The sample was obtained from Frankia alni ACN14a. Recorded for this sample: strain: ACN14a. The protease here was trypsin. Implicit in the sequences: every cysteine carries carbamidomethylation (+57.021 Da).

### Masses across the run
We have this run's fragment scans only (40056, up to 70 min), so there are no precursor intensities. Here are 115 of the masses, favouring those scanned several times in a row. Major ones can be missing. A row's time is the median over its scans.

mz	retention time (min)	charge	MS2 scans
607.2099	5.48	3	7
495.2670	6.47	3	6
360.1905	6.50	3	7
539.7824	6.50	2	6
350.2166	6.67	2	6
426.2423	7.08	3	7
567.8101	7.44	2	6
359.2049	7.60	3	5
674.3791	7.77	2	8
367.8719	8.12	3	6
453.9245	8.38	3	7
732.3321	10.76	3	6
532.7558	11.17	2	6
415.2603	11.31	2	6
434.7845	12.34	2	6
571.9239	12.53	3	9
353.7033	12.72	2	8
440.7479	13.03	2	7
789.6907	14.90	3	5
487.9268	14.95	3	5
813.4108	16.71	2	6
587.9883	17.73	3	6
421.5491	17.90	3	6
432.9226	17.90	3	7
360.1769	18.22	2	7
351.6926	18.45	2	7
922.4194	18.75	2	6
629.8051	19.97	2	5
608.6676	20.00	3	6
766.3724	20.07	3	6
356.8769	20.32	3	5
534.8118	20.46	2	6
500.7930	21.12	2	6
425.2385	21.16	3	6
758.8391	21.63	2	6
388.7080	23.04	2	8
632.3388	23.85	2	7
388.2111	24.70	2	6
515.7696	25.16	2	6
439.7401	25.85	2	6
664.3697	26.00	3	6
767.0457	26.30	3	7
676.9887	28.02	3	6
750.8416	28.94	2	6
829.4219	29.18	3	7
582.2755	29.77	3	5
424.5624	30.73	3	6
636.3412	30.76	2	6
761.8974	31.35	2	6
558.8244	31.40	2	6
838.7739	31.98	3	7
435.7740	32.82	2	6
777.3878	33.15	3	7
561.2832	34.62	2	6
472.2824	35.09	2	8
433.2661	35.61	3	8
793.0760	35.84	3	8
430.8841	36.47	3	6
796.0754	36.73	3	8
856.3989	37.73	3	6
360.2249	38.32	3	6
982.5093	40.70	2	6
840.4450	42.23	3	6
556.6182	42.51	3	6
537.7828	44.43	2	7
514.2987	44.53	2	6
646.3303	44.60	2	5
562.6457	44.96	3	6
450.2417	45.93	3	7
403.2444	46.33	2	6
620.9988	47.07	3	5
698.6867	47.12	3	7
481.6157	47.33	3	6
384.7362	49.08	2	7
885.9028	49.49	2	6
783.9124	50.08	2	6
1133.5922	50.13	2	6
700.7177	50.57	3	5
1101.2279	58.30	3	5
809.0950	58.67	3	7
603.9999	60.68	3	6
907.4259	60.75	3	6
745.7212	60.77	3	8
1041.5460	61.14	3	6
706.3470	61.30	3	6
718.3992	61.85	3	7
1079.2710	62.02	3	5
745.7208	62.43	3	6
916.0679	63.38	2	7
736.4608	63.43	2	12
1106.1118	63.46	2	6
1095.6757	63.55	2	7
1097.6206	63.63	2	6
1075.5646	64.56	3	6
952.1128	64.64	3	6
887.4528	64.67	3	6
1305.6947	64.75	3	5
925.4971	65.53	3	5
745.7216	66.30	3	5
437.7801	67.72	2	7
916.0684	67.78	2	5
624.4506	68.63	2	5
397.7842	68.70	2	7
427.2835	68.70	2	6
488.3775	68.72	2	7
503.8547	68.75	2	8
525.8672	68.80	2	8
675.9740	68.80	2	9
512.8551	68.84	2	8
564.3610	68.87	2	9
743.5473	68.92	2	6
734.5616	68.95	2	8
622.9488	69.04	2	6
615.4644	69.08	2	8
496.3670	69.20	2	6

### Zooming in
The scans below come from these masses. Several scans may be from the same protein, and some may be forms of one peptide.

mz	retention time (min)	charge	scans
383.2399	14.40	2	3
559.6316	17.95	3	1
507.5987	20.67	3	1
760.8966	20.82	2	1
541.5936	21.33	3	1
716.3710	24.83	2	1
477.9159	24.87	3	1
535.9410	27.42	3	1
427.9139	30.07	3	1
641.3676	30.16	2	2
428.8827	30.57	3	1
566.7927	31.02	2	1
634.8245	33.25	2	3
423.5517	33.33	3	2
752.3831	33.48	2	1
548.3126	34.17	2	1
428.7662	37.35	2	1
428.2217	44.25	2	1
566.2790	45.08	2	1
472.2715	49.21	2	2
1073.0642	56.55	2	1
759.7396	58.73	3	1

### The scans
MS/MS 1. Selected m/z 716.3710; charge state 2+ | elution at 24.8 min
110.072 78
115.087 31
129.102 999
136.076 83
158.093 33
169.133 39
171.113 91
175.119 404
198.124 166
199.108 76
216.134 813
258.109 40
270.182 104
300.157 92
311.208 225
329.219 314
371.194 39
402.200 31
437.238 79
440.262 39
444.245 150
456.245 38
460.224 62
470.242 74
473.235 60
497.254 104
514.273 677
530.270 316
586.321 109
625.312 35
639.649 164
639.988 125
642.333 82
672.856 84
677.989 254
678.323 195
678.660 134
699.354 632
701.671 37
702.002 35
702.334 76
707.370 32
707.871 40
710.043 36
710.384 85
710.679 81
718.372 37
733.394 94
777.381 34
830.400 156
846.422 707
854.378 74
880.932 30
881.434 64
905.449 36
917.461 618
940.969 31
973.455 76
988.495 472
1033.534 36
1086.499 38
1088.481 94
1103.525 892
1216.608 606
Candidates:
* SKIDAAFGQPGANR: confident
Peak identities:
158.093  y1-NH3
175.119  y1
198.124  b2-H2O
199.108  b2-NH3
216.134  b2
258.109  int. DAA
300.157  int. IDA
311.208  b3-H2O
329.219  b3
371.194  int. IDAA
444.245  b4
514.273  y5
586.321  b6
625.312  y6-NH3
642.333  y6
672.856  y13^2
699.354  y7
707.370  precursor-H2O^2
707.871  precursor-H2O^2+i
733.394  b7
846.422  y8
917.461  y9
988.495  y10
1086.499  y11-NH3
1103.525  y11
1216.608  y12

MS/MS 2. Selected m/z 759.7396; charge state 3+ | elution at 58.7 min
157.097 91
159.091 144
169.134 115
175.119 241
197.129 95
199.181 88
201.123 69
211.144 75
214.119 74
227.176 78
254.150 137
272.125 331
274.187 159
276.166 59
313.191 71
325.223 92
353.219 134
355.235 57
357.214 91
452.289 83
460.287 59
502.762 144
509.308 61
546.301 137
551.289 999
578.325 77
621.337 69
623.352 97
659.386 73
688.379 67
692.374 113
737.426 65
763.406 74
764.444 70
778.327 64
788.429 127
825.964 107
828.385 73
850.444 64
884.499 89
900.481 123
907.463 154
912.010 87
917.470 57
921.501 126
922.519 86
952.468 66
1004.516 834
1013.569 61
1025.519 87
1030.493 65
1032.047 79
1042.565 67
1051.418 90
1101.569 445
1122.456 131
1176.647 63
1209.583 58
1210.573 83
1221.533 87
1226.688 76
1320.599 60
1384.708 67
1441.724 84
Candidates:
* GVDLPVGVVGPWPPGSAAAFEVR: confident
Peak identities:
157.097  b2
159.091  immonium W
169.134  int. PV-CO
175.119  y1
197.129  int. PV
211.144  int. LP
214.119  int. AAA
254.150  int. PVG
272.125  b3
274.187  y2
353.219  int. PVGV
355.235  int. VGVV
452.289  int. PVGVV
502.762  y10^2
509.308  int. PVGVVG
551.289  y11^2
621.337  y5
692.374  y6
737.426  b8
763.406  y7
850.444  y8
907.463  y9
1004.516  y10
1101.569  y11
1176.647  b12
1384.708  y13
1441.724  y14

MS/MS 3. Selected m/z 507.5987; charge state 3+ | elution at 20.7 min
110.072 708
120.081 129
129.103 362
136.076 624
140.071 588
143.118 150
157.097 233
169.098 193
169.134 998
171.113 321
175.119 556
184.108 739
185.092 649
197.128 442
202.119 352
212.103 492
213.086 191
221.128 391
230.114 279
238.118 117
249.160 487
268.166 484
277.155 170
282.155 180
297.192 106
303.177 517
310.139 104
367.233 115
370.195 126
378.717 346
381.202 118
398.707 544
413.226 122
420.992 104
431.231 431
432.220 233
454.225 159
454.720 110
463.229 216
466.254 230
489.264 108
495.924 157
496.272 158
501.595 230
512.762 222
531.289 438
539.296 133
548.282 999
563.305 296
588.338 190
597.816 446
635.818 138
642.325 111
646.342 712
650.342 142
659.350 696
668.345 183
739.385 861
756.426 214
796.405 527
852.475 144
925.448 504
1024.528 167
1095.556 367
Candidates:
* QTPVAVEHQVEQR: confident
Peak identities:
110.072  immonium H
143.118  int. VA-CO
169.134  int. PV-CO
171.113  int. VA
175.119  y1
197.128  int. PV
202.119  a2
212.103  b2-H2O
213.086  b2-NH3
230.114  b2
268.166  int. PVA
303.177  y2
310.139  b3-NH3
367.233  int. PVAV
398.707  y6^2
431.231  y11^3
432.220  y3
454.225  y7-H2O^2
454.720  y7-NH3^2
463.229  y7^2
501.595  precursor-H2O^3
512.762  y8^2
531.289  y4
548.282  y9^2
597.816  y10^2
642.325  y5-NH3
646.342  y11^2
659.350  y5
796.405  y6
925.448  y7
1024.528  y8
1095.556  y9

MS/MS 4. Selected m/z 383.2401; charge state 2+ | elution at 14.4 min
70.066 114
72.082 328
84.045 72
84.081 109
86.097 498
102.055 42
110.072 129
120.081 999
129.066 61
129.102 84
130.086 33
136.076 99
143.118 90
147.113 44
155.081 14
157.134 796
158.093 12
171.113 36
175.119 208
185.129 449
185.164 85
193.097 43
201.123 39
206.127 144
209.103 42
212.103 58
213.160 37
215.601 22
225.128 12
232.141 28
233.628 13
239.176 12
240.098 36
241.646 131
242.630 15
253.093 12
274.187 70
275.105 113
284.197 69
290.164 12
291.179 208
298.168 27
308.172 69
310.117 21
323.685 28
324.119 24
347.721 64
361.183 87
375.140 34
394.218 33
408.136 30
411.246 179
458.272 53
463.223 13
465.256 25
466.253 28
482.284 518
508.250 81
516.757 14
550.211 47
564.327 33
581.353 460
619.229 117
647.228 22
Candidates:
* ALVAHVR: confident
Peak identities:
72.082  immonium V
86.097  immonium L/I
110.072  immonium H
143.118  int. VA-CO
157.134  a2
158.093  y1-NH3
171.113  int. VA
175.119  y1
185.129  b2
185.164  int. LV-CO
209.103  int. AH
213.160  int. LV
241.646  y4^2
274.187  y2
284.197  b3
291.179  y5^2
308.172  int. VAH
347.721  y6^2
394.218  y3-NH3
411.246  y3
465.256  y4-NH3
482.284  y4
564.327  y5-NH3
581.353  y5

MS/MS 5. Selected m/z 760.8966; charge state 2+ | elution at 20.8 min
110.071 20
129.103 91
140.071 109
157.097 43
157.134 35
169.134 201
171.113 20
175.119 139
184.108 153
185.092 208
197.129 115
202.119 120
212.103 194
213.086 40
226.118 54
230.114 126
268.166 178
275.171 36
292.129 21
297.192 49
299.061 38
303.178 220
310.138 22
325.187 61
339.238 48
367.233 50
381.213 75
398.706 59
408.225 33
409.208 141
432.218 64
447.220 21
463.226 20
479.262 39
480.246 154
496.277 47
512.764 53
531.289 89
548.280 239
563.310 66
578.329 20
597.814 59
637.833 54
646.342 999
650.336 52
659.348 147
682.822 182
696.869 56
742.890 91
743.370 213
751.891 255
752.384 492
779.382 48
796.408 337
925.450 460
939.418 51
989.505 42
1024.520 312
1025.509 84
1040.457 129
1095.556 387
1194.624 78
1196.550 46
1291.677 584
The same neutral mass as scan 3, at another charge and at about the same time. Recurring here: that scan's y7, y7^2, y8, y8^2, y9, y9^2, y10^2 and y11^2.
Candidates:
* QTPVAVEHQVEQR: confident
Peak identities:
110.071  immonium H
169.134  int. PV-CO
171.113  int. VA
175.119  y1
197.129  int. PV
202.119  a2
212.103  b2-H2O
213.086  b2-NH3
230.114  b2
268.166  int. PVA
303.178  y2
310.138  b3-NH3
367.233  int. PVAV
398.706  y6^2
408.225  b4-H2O
409.208  b4-NH3
432.218  y3
463.226  y7^2
479.262  b5-H2O
480.246  b5-NH3
496.277  int. PVAVE
512.764  y8^2
531.289  y4
548.280  y9^2
578.329  b6-H2O
597.814  y10^2
637.833  y11-NH3^2
646.342  y11^2
659.348  y5
696.869  y12^2
751.891  precursor-H2O^2
752.384  precursor-NH3^2
779.382  y6-NH3
796.408  y6
925.450  y7
1024.520  y8
1095.556  y9
1194.624  y10
1291.677  y11

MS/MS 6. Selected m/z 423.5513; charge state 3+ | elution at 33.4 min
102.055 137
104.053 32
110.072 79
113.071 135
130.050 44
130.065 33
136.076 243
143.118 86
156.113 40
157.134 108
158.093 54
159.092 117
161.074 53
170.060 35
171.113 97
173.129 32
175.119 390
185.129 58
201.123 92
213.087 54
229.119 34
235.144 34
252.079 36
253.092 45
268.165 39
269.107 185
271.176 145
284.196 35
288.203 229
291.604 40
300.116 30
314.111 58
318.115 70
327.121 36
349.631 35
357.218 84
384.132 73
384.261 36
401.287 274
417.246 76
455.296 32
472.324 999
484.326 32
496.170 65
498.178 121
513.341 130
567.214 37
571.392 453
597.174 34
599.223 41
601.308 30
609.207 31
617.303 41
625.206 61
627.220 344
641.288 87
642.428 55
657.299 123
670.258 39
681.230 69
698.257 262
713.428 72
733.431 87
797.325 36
Candidates:
* MHDNEAVALLR: confident
Peak identities:
102.055  immonium E
104.053  immonium M
110.072  immonium H
143.118  int. AV-CO
157.134  int. AL-CO
158.093  y1-NH3
171.113  int. AV
175.119  y1
185.129  int. AL
253.092  int. HD
269.107  b2
271.176  y2-NH3
284.196  int. VAL
288.203  y2
314.111  b5^2
349.631  b6^2
384.132  b3
384.261  y3-NH3
401.287  y3
455.296  y4-NH3
472.324  y4
498.178  b4
571.392  y5
599.223  a5
609.207  b5-H2O
627.220  b5
642.428  y6
670.258  a6
681.230  b6-NH3
698.257  b6
797.325  b7

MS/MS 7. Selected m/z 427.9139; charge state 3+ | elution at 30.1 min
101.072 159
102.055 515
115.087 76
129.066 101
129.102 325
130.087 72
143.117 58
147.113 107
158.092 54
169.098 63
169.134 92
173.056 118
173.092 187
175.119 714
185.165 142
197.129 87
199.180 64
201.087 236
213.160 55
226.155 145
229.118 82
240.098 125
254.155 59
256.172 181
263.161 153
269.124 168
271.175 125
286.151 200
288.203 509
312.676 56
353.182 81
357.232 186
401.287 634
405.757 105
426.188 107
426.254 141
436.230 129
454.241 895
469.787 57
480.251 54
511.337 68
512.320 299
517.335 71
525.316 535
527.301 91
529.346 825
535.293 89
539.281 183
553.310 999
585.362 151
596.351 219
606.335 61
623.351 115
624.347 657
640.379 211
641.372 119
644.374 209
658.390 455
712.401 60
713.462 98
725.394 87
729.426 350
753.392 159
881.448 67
Candidates:
* ERPAVAEQLIR: confident
Peak identities:
101.072  immonium Q
102.055  a1
158.092  y1-NH3
169.098  int. PA
173.092  int. AE-CO
175.119  y1
201.087  int. AE
269.124  b2-NH3
271.175  y2-NH3
286.151  b2
288.203  y2
312.676  b6^2
401.287  y3
436.230  b4-H2O
454.241  b4
511.337  y4-H2O
512.320  y4-NH3
525.316  a5
529.346  y4
553.310  b5
596.351  a6
606.335  b6-H2O
624.347  b6
640.379  y5-H2O
641.372  precursor^2
658.390  y5
712.401  y6-NH3
725.394  a7
729.426  y6
753.392  b7
881.448  b8

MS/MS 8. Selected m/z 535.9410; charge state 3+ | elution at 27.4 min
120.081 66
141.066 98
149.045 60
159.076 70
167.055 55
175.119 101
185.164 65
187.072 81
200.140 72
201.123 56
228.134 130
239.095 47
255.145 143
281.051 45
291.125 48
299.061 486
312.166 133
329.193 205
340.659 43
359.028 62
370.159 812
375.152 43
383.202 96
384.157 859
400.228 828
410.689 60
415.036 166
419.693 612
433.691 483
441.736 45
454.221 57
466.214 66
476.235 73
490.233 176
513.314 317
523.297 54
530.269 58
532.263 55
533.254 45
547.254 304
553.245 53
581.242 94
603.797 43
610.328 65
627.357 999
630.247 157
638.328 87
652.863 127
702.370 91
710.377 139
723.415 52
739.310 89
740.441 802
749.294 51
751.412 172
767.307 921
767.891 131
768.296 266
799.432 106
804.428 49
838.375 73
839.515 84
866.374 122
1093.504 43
Candidates:
* ADDGRDHVLNIAGPR: confident
Peak identities:
159.076  a2
175.119  y1
187.072  b2
200.140  int. LN-CO
228.134  int. LN
255.145  y2-NH3
312.166  y3-NH3
329.193  y3
375.152  b7-H2O^2
383.202  y4-NH3
384.157  b7^2
400.228  y4
433.691  b8^2
466.214  int. GRDH
490.233  b9^2
513.314  y5
530.269  precursor-NH3^3
547.254  b10^2
603.797  b11^2
610.328  y6-NH3
627.357  y6
630.247  b6
652.863  y12^2
710.377  y13^2
723.415  y7-NH3
739.310  a7
740.441  y7
749.294  b7-H2O
767.307  b7
767.891  y14^2
838.375  a8
839.515  y8
866.374  b8
1093.504  b10

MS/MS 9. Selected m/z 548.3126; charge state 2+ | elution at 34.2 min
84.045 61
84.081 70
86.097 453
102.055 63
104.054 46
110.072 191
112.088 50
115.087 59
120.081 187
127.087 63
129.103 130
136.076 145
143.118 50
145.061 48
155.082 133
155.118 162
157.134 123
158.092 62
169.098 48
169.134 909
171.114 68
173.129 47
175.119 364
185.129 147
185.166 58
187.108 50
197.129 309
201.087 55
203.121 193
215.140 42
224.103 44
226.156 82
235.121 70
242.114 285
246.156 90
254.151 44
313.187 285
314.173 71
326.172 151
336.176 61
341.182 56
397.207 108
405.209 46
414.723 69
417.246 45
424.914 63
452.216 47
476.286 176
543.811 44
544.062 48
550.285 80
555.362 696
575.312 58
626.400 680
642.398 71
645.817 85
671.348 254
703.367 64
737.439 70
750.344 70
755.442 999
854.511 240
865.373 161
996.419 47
Candidates:
* SGPVEAPLVAR: confident
Peak identities:
84.045  immonium E-H2O
86.097  immonium L/I
102.055  immonium E
112.088  immonium R-NH3
127.087  int. GP-CO
143.118  int. VA-CO
145.061  b2
155.082  int. GP
158.092  y1-NH3
169.098  int. AP
169.134  int. PV-CO
171.114  int. VA
175.119  y1
197.129  int. PV
201.087  int. EA
224.103  b3-H2O
242.114  b3
246.156  y2
254.151  int. GPV
313.187  a4
326.172  int. PVE
341.182  b4
397.207  int. PVEA
452.216  b5-H2O
476.286  y9^2
555.362  y5
626.400  y6
755.442  y7
854.511  y8

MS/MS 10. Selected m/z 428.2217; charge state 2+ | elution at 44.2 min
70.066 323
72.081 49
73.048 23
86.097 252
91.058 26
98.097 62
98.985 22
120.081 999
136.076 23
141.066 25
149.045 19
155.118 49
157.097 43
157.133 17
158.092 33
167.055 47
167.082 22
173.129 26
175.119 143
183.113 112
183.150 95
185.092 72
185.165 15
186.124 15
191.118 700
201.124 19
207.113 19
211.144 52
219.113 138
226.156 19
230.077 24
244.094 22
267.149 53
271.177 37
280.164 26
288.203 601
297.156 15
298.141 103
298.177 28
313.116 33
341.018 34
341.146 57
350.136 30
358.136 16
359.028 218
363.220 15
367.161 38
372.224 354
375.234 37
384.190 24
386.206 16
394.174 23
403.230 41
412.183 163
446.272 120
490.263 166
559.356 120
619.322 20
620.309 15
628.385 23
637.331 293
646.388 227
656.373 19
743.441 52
Candidates:
* AFFSDLR: confident
Peak identities:
86.097  immonium L/I
120.081  immonium F
158.092  y1-NH3
175.119  y1
191.118  a2
219.113  b2
271.177  y2-NH3
288.203  y2
350.136  int. FSD
384.190  y6-NH3^2
386.206  y3-NH3
403.230  y3
490.263  y4
619.322  y5-H2O
620.309  y5-NH3
637.331  y5
Likely co-fragmented peptide: LPSLASLR, charge 2, m/z 428.77; its peaks: b2 211.144, b3 298.177, y3 375.234, y4 446.272, y5 559.356, y6 646.388, y7 743.441

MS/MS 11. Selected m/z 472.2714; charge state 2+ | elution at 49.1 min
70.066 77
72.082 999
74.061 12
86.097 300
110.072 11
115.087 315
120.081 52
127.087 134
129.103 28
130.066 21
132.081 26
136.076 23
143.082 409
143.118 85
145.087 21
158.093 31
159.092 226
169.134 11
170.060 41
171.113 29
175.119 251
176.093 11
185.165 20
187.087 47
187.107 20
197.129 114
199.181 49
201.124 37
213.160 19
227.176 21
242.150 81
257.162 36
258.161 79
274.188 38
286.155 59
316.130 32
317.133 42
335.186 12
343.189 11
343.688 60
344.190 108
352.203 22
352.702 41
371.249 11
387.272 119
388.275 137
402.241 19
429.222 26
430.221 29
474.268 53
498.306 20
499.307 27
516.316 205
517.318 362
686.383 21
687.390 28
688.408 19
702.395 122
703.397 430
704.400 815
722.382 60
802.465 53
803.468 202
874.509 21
Candidates:
* AAVWELVR: confident
Peak identities:
72.082  immonium V
86.097  immonium L/I
115.087  a2
143.082  b2
143.118  int. AV-CO
158.093  y1-NH3
159.092  immonium W
171.113  int. AV
175.119  y1
185.165  int. LV-CO
213.160  int. LV
242.150  b3
257.162  y2-NH3
258.161  int. VW-CO
274.188  y2
286.155  int. VW
316.130  int. WE
343.189  y5-NH3^2
387.272  y3
498.306  y4-H2O
516.316  y4
702.395  y5

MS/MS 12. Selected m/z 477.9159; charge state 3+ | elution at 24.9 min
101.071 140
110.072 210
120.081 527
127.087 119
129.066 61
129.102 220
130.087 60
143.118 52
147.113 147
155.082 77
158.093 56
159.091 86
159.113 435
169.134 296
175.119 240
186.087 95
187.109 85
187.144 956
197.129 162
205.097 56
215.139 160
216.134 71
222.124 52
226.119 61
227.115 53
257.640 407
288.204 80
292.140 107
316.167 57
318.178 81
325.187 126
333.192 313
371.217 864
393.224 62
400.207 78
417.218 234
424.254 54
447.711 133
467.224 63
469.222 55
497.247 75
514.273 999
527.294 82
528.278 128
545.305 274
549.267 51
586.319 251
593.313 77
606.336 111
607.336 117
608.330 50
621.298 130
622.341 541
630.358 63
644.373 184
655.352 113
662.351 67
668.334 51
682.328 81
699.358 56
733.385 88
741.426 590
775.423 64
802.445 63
Same neutral mass as scan 1, in a different charge state and at about the same time. Recurring here: scan 1's b2, b6, b7, y1, y5 and y7.
Candidates:
* SKIDAAFGQPGANR: probable
Peak identities:
101.071  immonium Q
120.081  immonium F
158.093  y1-NH3
175.119  y1
216.134  b2
226.119  int. PGA
257.640  y5^2
417.218  y4
497.247  y5-NH3
514.273  y5
586.319  b6
682.328  y7-NH3
699.358  y7
733.385  b7
Likely co-fragmented peptide: TIPVQVNGK, charge 2, m/z 478.28; its peaks: y1 147.113, b2 215.139, y3 318.178, y5 545.305, y6 644.373, y7 741.426

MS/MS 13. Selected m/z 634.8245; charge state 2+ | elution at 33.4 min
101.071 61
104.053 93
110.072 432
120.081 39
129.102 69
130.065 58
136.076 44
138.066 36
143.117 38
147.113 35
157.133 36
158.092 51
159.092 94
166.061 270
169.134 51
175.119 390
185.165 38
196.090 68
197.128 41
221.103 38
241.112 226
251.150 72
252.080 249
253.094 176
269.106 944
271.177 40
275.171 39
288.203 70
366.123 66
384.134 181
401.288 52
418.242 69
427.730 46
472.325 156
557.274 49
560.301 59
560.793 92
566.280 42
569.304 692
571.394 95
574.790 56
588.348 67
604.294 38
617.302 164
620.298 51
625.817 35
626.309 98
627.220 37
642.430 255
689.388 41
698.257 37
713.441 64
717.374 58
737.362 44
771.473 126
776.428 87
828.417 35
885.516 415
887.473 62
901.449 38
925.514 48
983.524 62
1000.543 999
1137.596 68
The same neutral mass as scan 6, at another charge and at about the same time. Shared peaks include scan 6's b5, b6, y1, y2, y3, y4, y5 and y6.
Candidates:
* MHDNEAVALLR: confident
Peak identities:
104.053  immonium M
110.072  immonium H
158.092  y1-NH3
175.119  y1
241.112  a2
253.094  int. HD
269.106  b2
271.177  y2-NH3
288.203  y2
366.123  b3-H2O
384.134  b3
401.288  y3
472.325  y4
560.301  y10-H2O^2
560.793  y10-NH3^2
569.304  y10^2
571.394  y5
625.817  precursor-H2O^2
626.309  precursor-NH3^2
627.220  b5
642.430  y6
698.257  b6
771.473  y7
885.516  y8
983.524  y9-NH3
1000.543  y9
1137.596  y10

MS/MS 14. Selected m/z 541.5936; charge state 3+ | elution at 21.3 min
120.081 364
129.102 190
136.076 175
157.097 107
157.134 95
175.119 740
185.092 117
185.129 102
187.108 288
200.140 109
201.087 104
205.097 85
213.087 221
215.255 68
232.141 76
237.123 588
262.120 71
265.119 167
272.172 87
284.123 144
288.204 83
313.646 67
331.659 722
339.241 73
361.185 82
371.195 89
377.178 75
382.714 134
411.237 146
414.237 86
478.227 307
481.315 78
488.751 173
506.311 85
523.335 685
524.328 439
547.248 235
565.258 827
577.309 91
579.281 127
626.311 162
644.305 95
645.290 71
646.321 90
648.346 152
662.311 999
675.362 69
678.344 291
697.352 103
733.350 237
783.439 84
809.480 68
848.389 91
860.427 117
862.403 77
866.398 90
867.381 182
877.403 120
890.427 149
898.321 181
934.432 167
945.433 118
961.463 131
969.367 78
Candidates:
* TYAKDVPDAPSTSDR: confident
Peak identities:
136.076  immonium Y
157.097  int. PS-CO
175.119  y1
185.092  int. PS
200.140  int. AK
213.087  int. PD
237.123  a2
265.119  b2
284.123  int. PDA
331.659  y6^2
377.178  y3
414.237  int. AKDV
478.227  y4
547.248  y5-H2O
565.258  y5
579.281  b5
645.290  y6-NH3
662.311  y6
678.344  b6
733.350  y7
890.427  b8
945.433  y9
961.463  b9
Likely co-fragmented peptide: FGGSSVADADR, charge 2, m/z 541.25; its peaks: b2 205.097, b3 262.120, y3 361.185, y6 646.321, y9 877.403

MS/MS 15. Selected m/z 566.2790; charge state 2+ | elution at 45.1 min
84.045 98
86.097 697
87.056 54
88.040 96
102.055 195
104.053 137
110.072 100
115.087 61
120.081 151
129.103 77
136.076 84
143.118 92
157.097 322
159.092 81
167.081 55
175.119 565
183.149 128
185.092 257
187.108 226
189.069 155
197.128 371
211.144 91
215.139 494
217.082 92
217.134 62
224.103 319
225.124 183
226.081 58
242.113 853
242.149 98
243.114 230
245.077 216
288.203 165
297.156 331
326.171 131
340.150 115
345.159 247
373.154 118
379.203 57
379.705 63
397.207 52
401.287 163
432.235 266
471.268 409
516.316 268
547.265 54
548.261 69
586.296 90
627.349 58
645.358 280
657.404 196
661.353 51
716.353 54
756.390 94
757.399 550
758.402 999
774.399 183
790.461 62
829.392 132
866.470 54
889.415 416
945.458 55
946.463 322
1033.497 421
Candidates:
* ELDEEDLLR: confident
Peak identities:
84.045  immonium E-H2O
86.097  immonium L/I
88.040  immonium D
102.055  a1
175.119  y1
215.139  a2
225.124  b2-H2O
288.203  y2
340.150  b3-H2O
401.287  y3
516.316  y4
627.349  y5-H2O
645.358  y5
756.390  y6-H2O
774.399  y6

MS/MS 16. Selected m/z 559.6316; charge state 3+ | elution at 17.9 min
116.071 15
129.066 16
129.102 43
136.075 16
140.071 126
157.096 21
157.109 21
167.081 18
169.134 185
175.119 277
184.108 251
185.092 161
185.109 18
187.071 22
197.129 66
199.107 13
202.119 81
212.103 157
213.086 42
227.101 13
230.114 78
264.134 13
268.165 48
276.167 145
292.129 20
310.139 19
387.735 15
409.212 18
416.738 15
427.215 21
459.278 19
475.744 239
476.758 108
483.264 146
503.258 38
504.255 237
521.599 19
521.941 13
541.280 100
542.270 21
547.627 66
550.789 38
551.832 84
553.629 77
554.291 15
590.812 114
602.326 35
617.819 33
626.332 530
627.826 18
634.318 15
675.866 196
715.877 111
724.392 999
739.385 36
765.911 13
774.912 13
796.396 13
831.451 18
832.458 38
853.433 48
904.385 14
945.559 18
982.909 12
Relative to scan 5, the neutral mass is about 156.09 Da heavier. Recurring here: scan 5's b2 and y1. Moved by the same mass, divided by the ion's charge: scan 5's y2 to 459.278 (y3 here), y6^2 to 476.758 (y7^2 here), y7^2 to 541.280 (y8^2 here), y8^2 to 590.812 (y9^2 here), y9^2 to 626.332 (y10^2 here).
Candidates:
* QTPVAVEHQVEQRR: confident
Peak identities:
157.109  y1-H2O
169.134  int. PV-CO
175.119  y1
197.129  int. PV
199.107  int. TP
202.119  a2
212.103  b2-H2O
213.086  b2-NH3
230.114  b2
268.165  int. PVA
310.139  b3-NH3
409.212  b4-NH3
459.278  y3
476.758  y7^2
483.264  y12^3
541.280  y8^2
553.629  precursor-H2O^3
590.812  y9^2
617.819  y10-NH3^2
626.332  y10^2
675.866  y11^2
715.877  y12-NH3^2
724.392  y12^2
765.911  y13-H2O^2
774.912  y13^2

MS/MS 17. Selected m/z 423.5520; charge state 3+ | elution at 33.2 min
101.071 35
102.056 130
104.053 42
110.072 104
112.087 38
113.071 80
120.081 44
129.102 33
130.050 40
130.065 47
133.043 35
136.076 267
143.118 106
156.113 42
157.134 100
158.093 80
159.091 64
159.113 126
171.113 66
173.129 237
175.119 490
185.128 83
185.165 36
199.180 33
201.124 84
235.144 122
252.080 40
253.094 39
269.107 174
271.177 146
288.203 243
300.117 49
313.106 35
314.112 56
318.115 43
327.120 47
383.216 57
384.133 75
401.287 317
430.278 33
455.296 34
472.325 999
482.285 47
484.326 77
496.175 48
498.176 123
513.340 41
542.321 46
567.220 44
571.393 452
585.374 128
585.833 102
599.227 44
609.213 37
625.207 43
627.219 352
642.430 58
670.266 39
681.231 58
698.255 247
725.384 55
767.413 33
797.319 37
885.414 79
The same neutral mass as scan 13, in a different charge state and at about the same time. Recurring here: scan 13's b5, b6, y1, y2, y3, y4, y5 and y6.
Candidates:
* MHDNEAVALLR: confident
Peak identities:
102.056  immonium E
104.053  immonium M
110.072  immonium H
112.087  immonium R-NH3
143.118  int. AV-CO
157.134  int. AL-CO
158.093  y1-NH3
171.113  int. AV
175.119  y1
185.128  int. AL
253.094  int. HD
269.107  b2
271.177  y2-NH3
288.203  y2
314.112  b5^2
384.133  b3
401.287  y3
455.296  y4-NH3
472.325  y4
498.176  b4
571.393  y5
599.227  a5
609.213  b5-H2O
627.219  b5
642.430  y6
670.266  a6
681.231  b6-NH3
698.255  b6
797.319  b7
Likely co-fragmented peptide: TVSVCGWVAHR, charge 3, m/z 424.55; its peaks: b2 201.124, y3 383.216, y4 482.285, y6 725.384, y7 885.414

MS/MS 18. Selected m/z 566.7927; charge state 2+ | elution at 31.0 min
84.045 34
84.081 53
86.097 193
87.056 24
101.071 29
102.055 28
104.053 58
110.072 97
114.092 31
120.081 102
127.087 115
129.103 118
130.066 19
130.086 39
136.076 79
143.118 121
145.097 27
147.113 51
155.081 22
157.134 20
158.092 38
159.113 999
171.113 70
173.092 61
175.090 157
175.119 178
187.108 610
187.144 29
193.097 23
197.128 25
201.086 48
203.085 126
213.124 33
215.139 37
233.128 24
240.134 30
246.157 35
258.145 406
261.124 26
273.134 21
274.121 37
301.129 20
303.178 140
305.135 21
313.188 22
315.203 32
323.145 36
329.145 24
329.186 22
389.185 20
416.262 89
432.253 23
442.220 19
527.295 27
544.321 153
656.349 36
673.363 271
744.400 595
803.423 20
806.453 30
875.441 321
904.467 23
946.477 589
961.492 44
Candidates:
* SVAMAEQLGAR: confident
Peak identities:
84.045  immonium E-H2O
86.097  immonium L/I
101.071  immonium Q
102.055  immonium E
104.053  immonium M
143.118  int. VA-CO
158.092  y1-NH3
159.113  a2
171.113  int. VA
173.092  int. AE-CO
175.090  int. AM-CO
175.119  y1
187.108  b2
201.086  int. AE
203.085  int. AM
240.134  b3-H2O
246.157  y2
258.145  b3
274.121  int. AMA
303.178  y3
329.145  int. AEQ
389.185  b4
416.262  y4
527.295  y5-NH3
544.321  y5
673.363  y6
744.400  y7
875.441  y8
946.477  y9

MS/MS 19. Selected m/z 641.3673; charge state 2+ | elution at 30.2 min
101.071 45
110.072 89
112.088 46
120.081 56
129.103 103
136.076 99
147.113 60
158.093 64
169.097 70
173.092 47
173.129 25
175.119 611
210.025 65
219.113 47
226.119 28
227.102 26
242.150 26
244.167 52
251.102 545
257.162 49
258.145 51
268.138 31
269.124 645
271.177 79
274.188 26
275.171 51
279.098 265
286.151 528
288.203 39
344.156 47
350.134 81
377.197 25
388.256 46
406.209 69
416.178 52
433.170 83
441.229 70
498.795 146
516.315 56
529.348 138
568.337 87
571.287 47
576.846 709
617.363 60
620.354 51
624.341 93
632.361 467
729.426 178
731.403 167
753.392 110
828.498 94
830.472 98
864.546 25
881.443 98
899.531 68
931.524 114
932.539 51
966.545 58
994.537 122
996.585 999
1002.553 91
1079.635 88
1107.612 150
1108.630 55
The same neutral mass as scan 7, at another charge and at about the same time. Shared peaks include that scan's b2, b6, b7, b8, y1, y2, y4 and y6.
Candidates:
* ERPAVAEQLIR: confident
Peak identities:
101.071  immonium Q
112.088  immonium R-NH3
158.093  y1-NH3
169.097  int. PA
175.119  y1
242.150  int. QL
268.138  b2-H2O
269.124  b2-NH3
271.177  y2-NH3
286.151  b2
288.203  y2
377.197  b7^2
441.229  b8^2
498.795  y9^2
529.348  y4
568.337  y10-NH3^2
576.846  y10^2
624.341  b6
632.361  precursor-H2O^2
729.426  y6
753.392  b7
828.498  y7
881.443  b8
899.531  y8
994.537  b9
996.585  y9
1107.612  b10

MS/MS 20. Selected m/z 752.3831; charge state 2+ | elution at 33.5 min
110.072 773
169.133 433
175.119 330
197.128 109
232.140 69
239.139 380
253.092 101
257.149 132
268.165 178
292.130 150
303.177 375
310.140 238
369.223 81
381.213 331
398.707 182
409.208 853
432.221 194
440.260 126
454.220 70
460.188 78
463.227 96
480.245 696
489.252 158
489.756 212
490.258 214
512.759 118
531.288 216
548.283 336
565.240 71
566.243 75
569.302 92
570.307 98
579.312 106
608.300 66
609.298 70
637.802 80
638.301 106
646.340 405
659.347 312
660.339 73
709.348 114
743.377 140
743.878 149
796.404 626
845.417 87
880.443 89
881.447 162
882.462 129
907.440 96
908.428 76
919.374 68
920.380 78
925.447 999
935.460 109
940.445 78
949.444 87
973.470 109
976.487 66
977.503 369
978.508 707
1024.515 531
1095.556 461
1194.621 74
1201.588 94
Against scan 3, the neutral mass is about 17.02 Da lighter. Shared peaks include that scan's y6^2, y7, y7^2, y8, y8^2, y9, y9^2 and y11^2.
Candidates:
* [Gln->pyro-Glu]-QTPVAVEHQVEQR: confident
Peak identities:
110.072  immonium H
169.133  int. PV-CO
175.119  y1
197.128  int. PV
268.165  int. PVA
292.130  b3-H2O
303.177  y2
310.140  b3
381.213  a4
398.707  y6^2
409.208  b4
432.221  y3
454.220  y7-H2O^2
463.227  y7^2
480.245  b5
512.759  y8^2
531.288  y4
548.283  y9^2
579.312  b6
646.340  y11^2
659.347  y5
743.377  precursor-H2O^2
743.878  precursor-H2O^2+i
796.404  y6
845.417  b8
907.440  y7-H2O
908.428  y7-NH3
925.447  y7
973.470  b9
1024.515  y8
1095.556  y9
1194.621  y10
1201.588  b11

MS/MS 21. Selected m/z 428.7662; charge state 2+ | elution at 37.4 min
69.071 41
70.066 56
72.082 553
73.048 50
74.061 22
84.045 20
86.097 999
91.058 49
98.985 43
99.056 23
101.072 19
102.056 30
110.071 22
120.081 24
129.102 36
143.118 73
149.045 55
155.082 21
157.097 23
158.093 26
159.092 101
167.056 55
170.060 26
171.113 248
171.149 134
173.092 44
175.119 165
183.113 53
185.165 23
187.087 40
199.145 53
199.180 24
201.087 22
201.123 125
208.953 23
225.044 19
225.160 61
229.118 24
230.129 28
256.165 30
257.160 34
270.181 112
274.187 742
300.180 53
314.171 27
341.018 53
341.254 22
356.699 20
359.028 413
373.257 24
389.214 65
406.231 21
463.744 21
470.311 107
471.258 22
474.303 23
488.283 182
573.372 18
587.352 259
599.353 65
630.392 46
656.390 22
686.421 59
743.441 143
Candidates:
* IGVVVDVR: confident
Peak identities:
72.082  immonium V
86.097  immonium L/I
129.102  int. GV-CO
143.118  a2
157.097  int. GV
158.093  y1-NH3
171.113  b2
171.149  int. VV-CO
175.119  y1
199.145  int. VV
256.165  int. GVV
257.160  y2-NH3
270.181  b3
274.187  y2
314.171  int. VVD
389.214  y3
471.258  y4-NH3
488.283  y4
587.352  y5
686.421  y6
743.441  y7

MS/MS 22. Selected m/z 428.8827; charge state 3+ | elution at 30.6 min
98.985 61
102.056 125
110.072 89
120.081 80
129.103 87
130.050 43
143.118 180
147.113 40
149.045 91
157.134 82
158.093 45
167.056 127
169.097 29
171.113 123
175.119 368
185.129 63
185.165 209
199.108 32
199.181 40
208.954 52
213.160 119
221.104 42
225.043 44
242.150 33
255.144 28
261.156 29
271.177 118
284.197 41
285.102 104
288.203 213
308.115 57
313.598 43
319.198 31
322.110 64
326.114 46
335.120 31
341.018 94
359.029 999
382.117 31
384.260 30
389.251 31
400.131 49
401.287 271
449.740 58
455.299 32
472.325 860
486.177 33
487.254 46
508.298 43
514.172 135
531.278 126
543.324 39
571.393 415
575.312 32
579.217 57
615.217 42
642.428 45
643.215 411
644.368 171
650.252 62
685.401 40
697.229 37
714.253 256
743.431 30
Compared with scan 13, this peptide measures about 15.99 Da heavier. Recurring here: that scan's y1, y2, y3, y4, y5 and y6. Moved by the same mass: scan 13's b2 to 285.102, b3 to 400.131, b5 to 643.215, b6 to 714.253.
Candidates:
* M[Oxidation]HDNEAVALLR: confident
Peak identities:
102.056  immonium E
110.072  immonium H
143.118  int. AV-CO
157.134  int. AL-CO
158.093  y1-NH3
171.113  int. AV
175.119  y1
185.129  int. AL
221.104  b2-CH4SO
242.150  int. AVA
271.177  y2-NH3
284.197  int. VAL
285.102  b2
288.203  y2
313.598  b5-NH3^2
322.110  b5^2
382.117  b3-H2O
384.260  y3-NH3
400.131  b3
401.287  y3
455.299  y4-NH3
472.325  y4
486.177  a4
514.172  b4
571.393  y5
579.217  b5-CH4SO
615.217  a5
642.428  y6
643.215  b5
650.252  b6-CH4SO
697.229  b6-NH3
714.253  b6

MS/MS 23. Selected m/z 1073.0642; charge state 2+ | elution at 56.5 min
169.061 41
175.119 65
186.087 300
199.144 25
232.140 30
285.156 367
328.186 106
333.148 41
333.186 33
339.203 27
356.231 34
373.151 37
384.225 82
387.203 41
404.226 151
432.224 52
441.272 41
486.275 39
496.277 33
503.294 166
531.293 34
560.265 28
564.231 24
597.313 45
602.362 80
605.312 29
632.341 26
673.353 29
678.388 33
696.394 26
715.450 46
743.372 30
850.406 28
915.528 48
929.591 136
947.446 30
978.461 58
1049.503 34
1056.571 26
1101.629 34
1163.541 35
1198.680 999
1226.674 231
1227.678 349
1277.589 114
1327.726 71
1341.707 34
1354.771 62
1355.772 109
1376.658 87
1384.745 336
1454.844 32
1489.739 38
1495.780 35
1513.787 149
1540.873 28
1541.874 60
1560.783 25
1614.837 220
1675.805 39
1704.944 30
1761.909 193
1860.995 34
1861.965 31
Candidates:
* GQVVFTEGEPGDTLLVVATGR: confident
Peak identities:
169.061  b2-NH3
175.119  y1
186.087  b2
199.144  int. VV
232.140  y2
285.156  b3
333.186  y3
356.231  a4
384.225  b4
387.203  y4-NH3
404.226  y4
503.294  y5
531.293  b5
602.362  y6
632.341  b6
715.450  y7
743.372  b7-H2O
947.446  b9
1101.629  y11
1198.680  y12
1327.726  y13
1384.745  y14
1495.780  y15-H2O
1513.787  y15
1614.837  y16
1761.909  y17
Likely co-fragmented peptide: VIDLYSVKPVDAATLLEAAR, charge 2, m/z 1072.61; its peaks: b3 328.186, b4 441.272, y9 915.528, y12 1226.674, y13 1354.771, y15 1540.873

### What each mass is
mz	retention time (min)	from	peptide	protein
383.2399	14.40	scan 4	ALVAHVR	Uncharacterized protein (Q0RDJ8)
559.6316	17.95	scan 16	QTPVAVEHQVEQRR	Uncharacterized protein (Q0RDJ8)
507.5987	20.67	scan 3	QTPVAVEHQVEQR	Uncharacterized protein (Q0RDJ8)
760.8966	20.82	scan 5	QTPVAVEHQVEQR	Uncharacterized protein (Q0RDJ8)
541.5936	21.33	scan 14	TYAKDVPDAPSTSDR	Uncharacterized protein (Q0RDJ8)
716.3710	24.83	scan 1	SKIDAAFGQPGANR	FRAAL4592
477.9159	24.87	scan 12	SKIDAAFGQPGANR	FRAAL4592
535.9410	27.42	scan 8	ADDGRDHVLNIAGPR	Uncharacterized protein (Q0RDJ8)
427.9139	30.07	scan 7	ERPAVAEQLIR	Uncharacterized protein (Q0RDJ8)
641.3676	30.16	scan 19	ERPAVAEQLIR	Uncharacterized protein (Q0RDJ8)
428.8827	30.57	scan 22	M[Oxidation]HDNEAVALLR	Uncharacterized protein (Q0RDJ8)
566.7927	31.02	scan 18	SVAMAEQLGAR	FRAAL4592
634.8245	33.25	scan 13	MHDNEAVALLR	Uncharacterized protein (Q0RDJ8)
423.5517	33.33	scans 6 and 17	MHDNEAVALLR	Uncharacterized protein (Q0RDJ8)
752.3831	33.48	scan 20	[Gln->pyro-Glu]-QTPVAVEHQVEQR	Uncharacterized protein (Q0RDJ8)
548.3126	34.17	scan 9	SGPVEAPLVAR	Epimerase, PhzF homolog (Q0RN41)
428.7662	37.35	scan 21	IGVVVDVR	FRAAL4592
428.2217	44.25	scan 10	AFFSDLR	FRAAL4592
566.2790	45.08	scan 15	ELDEEDLLR	Uncharacterized protein (Q0RDJ8)
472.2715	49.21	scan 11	AAVWELVR	Uncharacterized protein (Q0RDJ8)
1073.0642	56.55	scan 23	GQVVFTEGEPGDTLLVVATGR	Uncharacterized protein (Q0RDJ8)
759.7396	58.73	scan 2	GVDLPVGVVGPWPPGSAAAFEVR	Epimerase, PhzF homolog (Q0RN41)

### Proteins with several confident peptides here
- Scans 1, 10, 12, 18 and 21: 4 peptides of Nucleotide-binding protein FRAAL4592 (FRAAL4592, Q0RH01). These scans cover residues 59-66, 69-75, 153-166 and 261-271 of its 289 residues.
- Scans 2 and 9: 2 peptides of Epimerase, PhzF homolog (FRAAL2403, Q0RN41). These scans cover residues 117-127 and 169-191 of its 267 residues.
- Scans 3, 4, 5, 6, 7, 8, 11, 13, 14, 15, 16, 17, 19, 20, 22 and 23: 10 peptides of Uncharacterized protein (FRAAL5839, Q0RDJ8). These scans cover residues 2-30, 35-45, 52-60, 73-93, 100-114 and 146-171 of its 259 residues.